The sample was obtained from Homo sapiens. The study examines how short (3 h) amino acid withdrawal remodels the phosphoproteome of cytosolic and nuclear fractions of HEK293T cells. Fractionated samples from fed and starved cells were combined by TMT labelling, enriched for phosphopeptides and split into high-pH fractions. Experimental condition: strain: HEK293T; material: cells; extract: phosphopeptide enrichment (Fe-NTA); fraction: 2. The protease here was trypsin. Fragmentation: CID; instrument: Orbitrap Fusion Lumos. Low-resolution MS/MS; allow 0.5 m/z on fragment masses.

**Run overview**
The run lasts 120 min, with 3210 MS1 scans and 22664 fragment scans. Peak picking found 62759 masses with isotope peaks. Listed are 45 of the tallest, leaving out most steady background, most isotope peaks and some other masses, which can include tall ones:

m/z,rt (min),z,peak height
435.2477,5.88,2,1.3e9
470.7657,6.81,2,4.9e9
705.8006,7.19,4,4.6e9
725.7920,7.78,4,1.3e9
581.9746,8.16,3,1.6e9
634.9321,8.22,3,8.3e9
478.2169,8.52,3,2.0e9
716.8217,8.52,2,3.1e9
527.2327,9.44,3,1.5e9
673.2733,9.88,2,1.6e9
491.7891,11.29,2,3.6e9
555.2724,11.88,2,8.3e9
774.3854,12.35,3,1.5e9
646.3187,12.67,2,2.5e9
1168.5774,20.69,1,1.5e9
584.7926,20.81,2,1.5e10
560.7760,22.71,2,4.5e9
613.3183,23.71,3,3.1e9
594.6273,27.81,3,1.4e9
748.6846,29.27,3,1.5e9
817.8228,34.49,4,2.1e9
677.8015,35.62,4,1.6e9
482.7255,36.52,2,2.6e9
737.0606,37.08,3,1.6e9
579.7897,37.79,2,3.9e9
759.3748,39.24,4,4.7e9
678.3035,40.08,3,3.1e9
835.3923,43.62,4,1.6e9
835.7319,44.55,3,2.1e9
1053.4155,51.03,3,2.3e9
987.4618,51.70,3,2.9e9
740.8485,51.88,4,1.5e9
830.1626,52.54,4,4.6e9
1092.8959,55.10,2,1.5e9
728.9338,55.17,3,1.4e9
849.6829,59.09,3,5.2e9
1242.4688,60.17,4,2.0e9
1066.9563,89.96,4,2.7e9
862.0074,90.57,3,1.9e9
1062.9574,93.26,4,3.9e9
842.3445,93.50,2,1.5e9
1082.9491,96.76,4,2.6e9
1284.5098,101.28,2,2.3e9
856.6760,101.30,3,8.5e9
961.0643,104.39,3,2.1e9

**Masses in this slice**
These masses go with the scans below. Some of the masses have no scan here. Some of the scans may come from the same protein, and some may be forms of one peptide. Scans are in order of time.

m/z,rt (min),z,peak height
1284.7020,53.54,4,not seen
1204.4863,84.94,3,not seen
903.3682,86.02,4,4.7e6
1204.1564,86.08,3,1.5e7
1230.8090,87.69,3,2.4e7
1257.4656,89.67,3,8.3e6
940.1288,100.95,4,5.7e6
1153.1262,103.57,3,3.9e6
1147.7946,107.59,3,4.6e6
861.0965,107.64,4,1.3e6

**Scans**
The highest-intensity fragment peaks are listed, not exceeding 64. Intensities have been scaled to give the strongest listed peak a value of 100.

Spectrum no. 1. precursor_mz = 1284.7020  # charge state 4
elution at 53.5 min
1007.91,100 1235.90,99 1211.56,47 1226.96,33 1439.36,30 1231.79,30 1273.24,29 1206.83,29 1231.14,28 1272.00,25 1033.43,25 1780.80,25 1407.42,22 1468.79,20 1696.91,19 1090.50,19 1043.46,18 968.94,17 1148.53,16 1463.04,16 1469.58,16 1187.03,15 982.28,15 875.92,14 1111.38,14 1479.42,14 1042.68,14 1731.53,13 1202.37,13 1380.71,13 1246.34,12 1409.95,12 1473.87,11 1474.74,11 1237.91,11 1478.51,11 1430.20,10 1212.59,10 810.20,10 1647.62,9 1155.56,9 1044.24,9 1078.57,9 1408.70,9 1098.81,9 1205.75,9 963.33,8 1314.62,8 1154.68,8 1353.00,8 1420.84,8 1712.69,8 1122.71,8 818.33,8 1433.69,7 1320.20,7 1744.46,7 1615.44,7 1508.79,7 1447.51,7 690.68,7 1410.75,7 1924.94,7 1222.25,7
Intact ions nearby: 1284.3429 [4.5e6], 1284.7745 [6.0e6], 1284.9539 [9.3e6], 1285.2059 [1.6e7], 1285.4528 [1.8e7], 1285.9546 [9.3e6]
Identified fragments:
ion	m/z
y12-H3PO4^2	690.68
y6	810.20
b12^2	818.33
b13^2	875.92
b6	963.33
b14^2	968.94
y8	982.28
b8-NH3 or b16^2	1090.50
y9	1111.38
b9	1235.90
b20^2	1353.00
y11	1407.42
b21^2	1409.95
y23-H3PO4^2 or y34^3	1430.20
b22^2	1473.87
y12	1478.51
b23-H3PO4^2	1508.79
b24^2	1615.44
b25-H3PO4^2	1647.62
b25^2	1696.91
b26-H3PO4^2	1731.53
y14	1744.46
Proposed peptide: [TMT6plex]-QVNYNDGSQEDRDWQDDQS[Phospho]DNQS[Phospho]DYS[Phospho]VAS[Phospho]EEGDEDFDER
Probability correct: 0.70
Runners-up: [TMT6plex]-QVNYNDGSQEDRDWQDDQS[Phospho]DNQS[Phospho]DY[Phospho]SVAS[Phospho]EEGDEDFDER (prob. 0.05); [TMT6plex]-QVNYNDGSQEDRDWQDDQS[Phospho]DNQSDY[Phospho]S[Phospho]VAS[Phospho]EEGDEDFDER (prob. 0.05)
Same sequence; the site is what is uncertain.

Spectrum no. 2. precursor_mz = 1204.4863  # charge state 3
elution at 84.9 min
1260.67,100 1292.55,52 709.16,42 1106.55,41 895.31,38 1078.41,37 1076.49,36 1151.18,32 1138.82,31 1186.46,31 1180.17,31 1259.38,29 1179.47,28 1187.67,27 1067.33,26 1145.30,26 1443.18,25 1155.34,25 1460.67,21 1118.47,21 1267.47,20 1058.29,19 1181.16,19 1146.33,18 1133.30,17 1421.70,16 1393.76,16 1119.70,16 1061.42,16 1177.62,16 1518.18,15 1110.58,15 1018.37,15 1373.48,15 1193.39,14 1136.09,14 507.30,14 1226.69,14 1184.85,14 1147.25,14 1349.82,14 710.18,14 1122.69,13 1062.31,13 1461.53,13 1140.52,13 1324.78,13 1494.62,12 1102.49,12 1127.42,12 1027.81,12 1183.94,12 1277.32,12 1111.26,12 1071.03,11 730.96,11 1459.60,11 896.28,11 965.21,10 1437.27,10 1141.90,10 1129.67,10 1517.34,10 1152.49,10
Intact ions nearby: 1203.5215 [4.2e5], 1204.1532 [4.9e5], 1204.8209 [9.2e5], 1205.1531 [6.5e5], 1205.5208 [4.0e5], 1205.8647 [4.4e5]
Identified fragments:
ion	m/z
y5	507.30
y7	709.16
y7 M+1	710.18
y9	895.31
y9 M+1	896.28
b7	965.21
y10	1058.29
b17-H2O^2	1067.33
b18-H3PO4^2	1071.03
b17^2	1076.49
b8	1078.41
b19-H3PO4^2 or y11-H2O	1127.42
y11	1145.30
y11 M+1	1146.33
b9	1193.39
y12	1259.38
b21^2	1277.32
b10	1292.55
y14	1459.60
Proposed peptide: [TMT6plex]-SSSEDDDLDVES[Phospho]DFDDASINSYSVSDGSTSR selected as M+1
Probability correct: 0.65
Runners-up: [TMT6plex]-SSSEDDDLDVES[Phospho]DFDDASIN[Deamidated]SYSVSDGSTSR (prob. 0.20)
Deamidation and a 13C precursor both add about 1 Da.

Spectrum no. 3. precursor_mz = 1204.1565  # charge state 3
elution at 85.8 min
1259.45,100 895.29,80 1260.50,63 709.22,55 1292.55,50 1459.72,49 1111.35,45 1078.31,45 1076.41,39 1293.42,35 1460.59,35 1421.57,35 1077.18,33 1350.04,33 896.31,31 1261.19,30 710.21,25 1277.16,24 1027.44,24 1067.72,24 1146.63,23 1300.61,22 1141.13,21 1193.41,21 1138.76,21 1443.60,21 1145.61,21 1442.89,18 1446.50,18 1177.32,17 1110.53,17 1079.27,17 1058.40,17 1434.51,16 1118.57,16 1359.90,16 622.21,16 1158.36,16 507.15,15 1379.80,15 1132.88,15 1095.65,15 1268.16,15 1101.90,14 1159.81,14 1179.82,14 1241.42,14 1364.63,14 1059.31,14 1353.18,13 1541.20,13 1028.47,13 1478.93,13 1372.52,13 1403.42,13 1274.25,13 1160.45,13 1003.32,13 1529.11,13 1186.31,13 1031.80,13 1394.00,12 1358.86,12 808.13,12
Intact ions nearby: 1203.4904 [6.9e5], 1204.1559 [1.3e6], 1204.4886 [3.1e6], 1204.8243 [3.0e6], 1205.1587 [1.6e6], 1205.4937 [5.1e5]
Identified fragments:
ion	m/z
y5	507.15
y6	622.21
y7	709.22
y7 M+1	710.21
y9	895.29
y9 M+1	896.31
b17-H3PO4^2	1027.44
b16-H2O^2	1031.80
y10	1058.40
y10 M+1	1059.31
b17^2	1076.41
b8	1078.31
b8 M+1	1079.27
y20^2	1095.65
y21^2	1159.81
b9	1193.41
y12-H2O	1241.42
y12	1259.45
y12 M+1	1260.50
b21-H2O^2	1268.16
b21^2	1277.16
b10	1292.55
b10 M+1	1293.42
b23-H3PO4^2	1353.18
y13	1372.52
b11-H2O	1403.42
b11	1421.57
y14	1459.72
y14 M+1	1460.59
Proposed peptide: [TMT6plex]-SSSEDDDLDVES[Phospho]DFDDASINSYSVSDGSTSR
Probability correct: 0.85

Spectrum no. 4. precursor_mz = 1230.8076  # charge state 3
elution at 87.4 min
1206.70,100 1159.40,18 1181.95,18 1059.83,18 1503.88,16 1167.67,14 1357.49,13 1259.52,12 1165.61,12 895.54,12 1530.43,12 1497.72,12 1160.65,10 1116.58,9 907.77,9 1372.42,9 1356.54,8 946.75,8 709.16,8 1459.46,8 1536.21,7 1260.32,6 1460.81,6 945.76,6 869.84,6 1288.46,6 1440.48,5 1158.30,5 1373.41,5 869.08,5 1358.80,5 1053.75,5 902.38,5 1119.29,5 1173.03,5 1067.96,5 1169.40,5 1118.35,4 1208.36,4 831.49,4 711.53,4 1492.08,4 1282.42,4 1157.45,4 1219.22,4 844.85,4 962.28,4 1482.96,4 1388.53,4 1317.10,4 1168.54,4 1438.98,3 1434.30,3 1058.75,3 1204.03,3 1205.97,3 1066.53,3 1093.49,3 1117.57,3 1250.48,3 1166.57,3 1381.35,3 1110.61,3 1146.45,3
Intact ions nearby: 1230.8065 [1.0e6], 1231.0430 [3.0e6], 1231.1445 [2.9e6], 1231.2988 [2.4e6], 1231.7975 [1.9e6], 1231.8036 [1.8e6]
Identified fragments:
ion	m/z
y7	709.16
y9	895.54
b17^2	1116.58
b8	1158.30
y22-H3PO4^2	1160.65
b19-H3PO4^2	1167.67
y12	1259.52
y13 or b10	1372.42
y14	1459.46
y15	1530.43
Proposed peptide: [TMT6plex]-SS[Phospho]SEDDDLDVES[Phospho]DFDDASINSYSVSDGSTSR
Probability correct: 0.15
Runners-up: [TMT6plex]-SSS[Phospho]EDDDLDVES[Phospho]DFDDASINSYSVSDGSTSR (prob. 0.15); [TMT6plex]-S[Phospho]SSEDDDLDVES[Phospho]DFDDASINSYSVSDGSTSR (prob. 0.15); [TMT6plex]-SS[Phospho]S[Phospho]EDDDLDVESDFDDASINSYSVSDGSTSR (prob. 0.10)
Same sequence; the site is what is uncertain.

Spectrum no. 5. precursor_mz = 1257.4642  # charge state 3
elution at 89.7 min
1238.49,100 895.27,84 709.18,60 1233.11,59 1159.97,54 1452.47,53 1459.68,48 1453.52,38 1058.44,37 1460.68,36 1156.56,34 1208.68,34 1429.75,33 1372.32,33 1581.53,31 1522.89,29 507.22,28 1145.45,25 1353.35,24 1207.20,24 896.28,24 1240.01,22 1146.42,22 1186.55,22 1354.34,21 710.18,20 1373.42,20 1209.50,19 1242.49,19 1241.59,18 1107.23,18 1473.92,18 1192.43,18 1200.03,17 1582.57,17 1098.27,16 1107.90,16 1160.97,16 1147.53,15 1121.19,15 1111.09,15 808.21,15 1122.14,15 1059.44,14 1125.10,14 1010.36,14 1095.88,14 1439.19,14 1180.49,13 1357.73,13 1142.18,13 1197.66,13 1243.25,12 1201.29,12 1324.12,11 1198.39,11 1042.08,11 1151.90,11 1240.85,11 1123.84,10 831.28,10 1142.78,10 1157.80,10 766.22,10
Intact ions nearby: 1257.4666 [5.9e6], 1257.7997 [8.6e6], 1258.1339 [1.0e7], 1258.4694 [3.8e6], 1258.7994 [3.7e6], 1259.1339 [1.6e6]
Identified fragments:
ion	m/z
y5	507.22
y7	709.18
y7 M+1	710.18
y8	808.21
b5	895.27
b5 M+1	896.28
b6	1010.36
y10	1058.44
y10 M+1	1059.44
y20^2	1095.88
b7-H2O or b17-H3PO4^2	1107.23
y21-H3PO4^2	1111.09
y11	1145.45
y11 M+1	1146.42
b17^2	1156.56
y21^2	1159.97
b18^2	1200.03
b8	1238.49
y12-NH3	1242.49
b9	1353.35
b9 M+1	1354.34
b22-H2O^2 or y26-H2O^2	1429.75
b10	1452.47
b10 M+1	1453.52
y14	1459.68
y14 M+1	1460.68
b11	1581.53
b11 M+1	1582.57
Proposed peptide: [TMT6plex]-S[Phospho]S[Phospho]SEDDDLDVES[Phospho]DFDDASINSYSVSDGSTSR
Probability correct: 0.35
Runners-up: [TMT6plex]-S[Phospho]SS[Phospho]EDDDLDVES[Phospho]DFDDASINSYSVSDGSTSR (prob. 0.35); [TMT6plex]-SS[Phospho]S[Phospho]EDDDLDVES[Phospho]DFDDASINSYSVSDGSTSR (prob. 0.20)
Same sequence; the site is what is uncertain.

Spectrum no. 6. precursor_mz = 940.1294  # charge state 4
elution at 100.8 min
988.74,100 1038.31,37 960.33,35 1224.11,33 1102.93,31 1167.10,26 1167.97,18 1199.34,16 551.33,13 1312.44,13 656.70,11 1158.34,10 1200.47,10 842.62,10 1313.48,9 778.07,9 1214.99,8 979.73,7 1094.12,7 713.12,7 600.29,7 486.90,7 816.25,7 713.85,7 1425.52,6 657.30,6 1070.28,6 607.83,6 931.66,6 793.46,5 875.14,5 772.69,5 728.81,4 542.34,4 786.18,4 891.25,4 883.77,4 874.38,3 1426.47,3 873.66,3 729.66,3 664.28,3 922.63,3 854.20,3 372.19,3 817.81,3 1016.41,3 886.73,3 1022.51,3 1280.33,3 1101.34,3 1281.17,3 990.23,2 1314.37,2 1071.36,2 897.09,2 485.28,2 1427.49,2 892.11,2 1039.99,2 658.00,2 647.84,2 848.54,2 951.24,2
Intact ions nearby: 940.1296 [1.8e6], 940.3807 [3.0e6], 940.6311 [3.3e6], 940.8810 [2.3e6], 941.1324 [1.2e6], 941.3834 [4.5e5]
Identified fragments:
ion	m/z
b8-H3PO4^2	551.33
b9^2	656.70
b4-H3PO4	657.30
b5-H3PO4	786.18
y15^2	960.33
y16^2	988.74
y7	1016.41
y17^2	1038.31
b7	1070.28
b7 M+1	1071.36
y18^2	1102.93
y19-NH3^2 or y19-H2O^2	1158.34
y19^2	1167.10
b8	1199.34
b8 M+1	1200.47
b9	1312.44
b9 M+1	1313.48
b10	1425.52
b10 M+1	1426.47
Proposed peptide: [TMT6plex]-EDNS[Phospho]EGEEILEEVGGDLEEEDDHHMEFC[Carbamidomethyl]R
Probability correct: 0.90

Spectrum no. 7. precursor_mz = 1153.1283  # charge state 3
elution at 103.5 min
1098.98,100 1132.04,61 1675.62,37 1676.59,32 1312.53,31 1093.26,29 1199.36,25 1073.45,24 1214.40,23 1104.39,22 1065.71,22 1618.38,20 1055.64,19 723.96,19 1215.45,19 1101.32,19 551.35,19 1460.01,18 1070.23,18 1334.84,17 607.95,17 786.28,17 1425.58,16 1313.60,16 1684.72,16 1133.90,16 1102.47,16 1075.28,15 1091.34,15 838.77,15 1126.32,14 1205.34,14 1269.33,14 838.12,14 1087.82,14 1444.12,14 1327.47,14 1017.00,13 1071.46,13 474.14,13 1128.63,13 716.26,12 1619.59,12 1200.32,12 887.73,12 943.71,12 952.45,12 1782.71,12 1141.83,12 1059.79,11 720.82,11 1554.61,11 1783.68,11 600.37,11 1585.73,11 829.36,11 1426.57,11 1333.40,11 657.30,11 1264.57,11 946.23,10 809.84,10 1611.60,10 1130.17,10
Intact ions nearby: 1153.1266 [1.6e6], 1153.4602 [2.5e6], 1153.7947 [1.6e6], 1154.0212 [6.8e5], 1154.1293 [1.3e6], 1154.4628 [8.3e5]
Relative to scan 6, the neutral mass is about 300.13 Da lighter. Recurring here: scan 6's b7, b8, b9 and b10. Moved by the same mass, divided by the ion's charge: that scan's y7 to 716.26 (y5 here), y15^2 to 809.84 (y13^2 here), y16^2 to 838.77 (y14^2 here), y18^2 to 952.45 (y16^2 here), y19^2 to 1017.00 (y17^2 here).
Identified fragments:
ion	m/z
b2	474.14
b4-H3PO4	657.30
y5	716.26
y11^2	723.96
b5-H3PO4	786.28
y13^2	809.84
y14-H2O^2	829.36
y14^2	838.77
y15^2	887.73
y7	946.23
y16^2	952.45
y17^2	1017.00
b7	1070.23
y18^2	1073.45
y8	1075.28
b8-H3PO4	1101.32
b8-H3PO4 M+1	1102.47
y19^2	1130.17
b8	1199.36
b8 M+1	1200.32
b9-H3PO4	1214.40
b9-H3PO4 M+1	1215.45
b9	1312.53
b9 M+1	1313.60
y10	1333.40
b10	1425.58
b10 M+1	1426.57
b11	1554.61
b12-H3PO4	1585.73
y14	1675.62
y14 M+1	1676.59
b13-H3PO4	1684.72
b13	1782.71
b13 M+1	1783.68
Proposed peptide: [TMT6plex]-EDNS[Phospho]EGEEILEEVGGDLEEEDDHHM[Oxidation]EF
Probability correct: 0.90

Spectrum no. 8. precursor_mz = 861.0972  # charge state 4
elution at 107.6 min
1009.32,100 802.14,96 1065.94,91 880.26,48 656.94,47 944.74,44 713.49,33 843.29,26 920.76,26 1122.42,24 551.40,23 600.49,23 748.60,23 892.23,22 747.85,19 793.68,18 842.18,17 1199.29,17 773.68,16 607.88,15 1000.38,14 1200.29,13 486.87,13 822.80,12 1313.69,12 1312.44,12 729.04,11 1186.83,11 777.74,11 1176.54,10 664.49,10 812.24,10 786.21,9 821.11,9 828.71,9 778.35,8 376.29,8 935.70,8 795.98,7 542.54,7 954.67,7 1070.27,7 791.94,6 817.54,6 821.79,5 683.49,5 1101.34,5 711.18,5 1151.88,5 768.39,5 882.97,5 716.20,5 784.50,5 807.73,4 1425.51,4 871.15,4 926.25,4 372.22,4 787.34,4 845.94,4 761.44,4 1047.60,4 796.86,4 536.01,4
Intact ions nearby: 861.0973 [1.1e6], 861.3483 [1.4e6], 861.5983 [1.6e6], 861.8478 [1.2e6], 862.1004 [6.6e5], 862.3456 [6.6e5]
Relative to scan 7, this peptide measures about 16.00 Da lighter. Shared peaks include scan 7's b7, b8, b9 and b10. Moved by the same mass, divided by the ion's charge: that scan's y13^2 to 802.14, y16^2 to 944.74, y17^2 to 1009.32, y19^2 to 1122.42.
Identified fragments:
ion	m/z
b7-H3PO4^2	486.87
b8-H3PO4^2	551.40
b9^2	656.94
b10-H3PO4^2	664.49
b10^2	713.49
y19^3	748.60
b5-H3PO4	786.21
b5-H3PO4 M+1	787.34
y13^2	802.14
b6-H3PO4 or b13-H3PO4^2	843.29
y15^2	880.26
b13-H2O^2	882.97
b13^2	892.23
b14^2	920.76
y16^2	944.74
y17^2	1009.32
b7	1070.27
b8-H3PO4	1101.34
y19^2	1122.42
y20^2	1186.83
b8	1199.29
b8 M+1	1200.29
b9	1312.44
b10	1425.51
Proposed peptide: [TMT6plex]-EDNS[Phospho]EGEEILEEVGGDLEEEDDHHMEF
Probability correct: 0.90

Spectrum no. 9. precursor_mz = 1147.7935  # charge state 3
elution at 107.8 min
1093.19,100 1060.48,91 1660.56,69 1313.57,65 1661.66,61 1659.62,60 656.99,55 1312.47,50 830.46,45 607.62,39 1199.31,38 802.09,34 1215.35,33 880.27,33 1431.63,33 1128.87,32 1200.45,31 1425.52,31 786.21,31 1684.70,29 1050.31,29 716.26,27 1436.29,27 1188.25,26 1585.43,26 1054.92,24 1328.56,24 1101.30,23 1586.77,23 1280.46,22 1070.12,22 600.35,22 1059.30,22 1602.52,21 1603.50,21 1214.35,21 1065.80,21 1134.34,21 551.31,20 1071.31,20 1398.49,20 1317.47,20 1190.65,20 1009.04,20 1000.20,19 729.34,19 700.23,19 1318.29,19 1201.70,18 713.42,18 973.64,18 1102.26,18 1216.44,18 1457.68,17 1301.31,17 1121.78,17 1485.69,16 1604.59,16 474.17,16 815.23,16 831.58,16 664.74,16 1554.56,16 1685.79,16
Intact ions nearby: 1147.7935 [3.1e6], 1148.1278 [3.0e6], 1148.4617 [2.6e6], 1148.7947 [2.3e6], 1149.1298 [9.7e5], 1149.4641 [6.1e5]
Same neutral mass as scan 8, in a different charge state and at about the same time. The peaks in common include scan 8's b7, b8, b9, b10, b10^2, y13^2, y15^2 and y17^2.
Identified fragments:
ion	m/z
b2	474.17
y5	700.23
b10^2	713.42
b5-H3PO4	786.21
y13^2	802.09
y6	815.23
y14^2	830.46
y15^2	880.27
y17^2	1009.04
y8	1059.30
y18^2	1065.80
b7	1070.12
b8-H3PO4	1101.30
b8-H3PO4 M+1	1102.26
y19^2	1121.78
y9	1188.25
b8	1199.31
b8 M+1	1200.45
b9-H3PO4	1214.35
b9	1312.47
y10	1317.47
y10 M+1	1318.29
b10	1425.52
b11	1554.56
y13	1602.52
y13 M+1	1603.50
y14	1659.62
y14 M+1	1660.56
b13-H3PO4	1684.70
b13-H3PO4 M+1	1685.79
Proposed peptide: [TMT6plex]-EDNS[Phospho]EGEEILEEVGGDLEEEDDHHMEF
Probability correct: 0.99

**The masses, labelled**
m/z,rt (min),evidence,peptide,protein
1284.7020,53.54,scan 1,[TMT6plex]-QVNYNDGSQEDRDWQDDQS[Phospho]DNQS[Phospho]DYS[Phospho]VAS[Phospho]EEGDEDFDER (uncertain),"CHD4, if the peptide is right"
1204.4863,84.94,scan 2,[TMT6plex]-SSSEDDDLDVES[Phospho]DFDDASINSYSVSDGSTSR selected as M+1 (uncertain),CHD4
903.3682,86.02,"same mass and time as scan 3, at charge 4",[TMT6plex]-SSSEDDDLDVES[Phospho]DFDDASINSYSVSDGSTSR,CHD4
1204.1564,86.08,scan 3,[TMT6plex]-SSSEDDDLDVES[Phospho]DFDDASINSYSVSDGSTSR,CHD4
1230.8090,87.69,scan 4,[TMT6plex]-SS[Phospho]SEDDDLDVES[Phospho]DFDDASINSYSVSDGSTSR (only a guess),"CHD4, if the peptide is right"
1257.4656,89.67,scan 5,[TMT6plex]-S[Phospho]S[Phospho]SEDDDLDVES[Phospho]DFDDASINSYSVSDGSTSR (site uncertain),CHD4
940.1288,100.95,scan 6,[TMT6plex]-EDNS[Phospho]EGEEILEEVGGDLEEEDDHHMEFC[Carbamidomethyl]R,CHD4
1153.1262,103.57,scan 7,[TMT6plex]-EDNS[Phospho]EGEEILEEVGGDLEEEDDHHM[Oxidation]EF,CHD4
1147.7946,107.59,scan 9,[TMT6plex]-EDNS[Phospho]EGEEILEEVGGDLEEEDDHHMEF,CHD4
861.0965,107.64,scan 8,[TMT6plex]-EDNS[Phospho]EGEEILEEVGGDLEEEDDHHMEF,CHD4

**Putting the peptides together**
- Scans 2, 3, 5, 6, 7, 8 and 9: 3 peptides of Chromodomain-helicase-DNA-binding protein 4 (CHD4, Q14839). These scans cover residues 308-338 and 425-453 of its 1912 residues. Scans 1 and 4 may belong here too.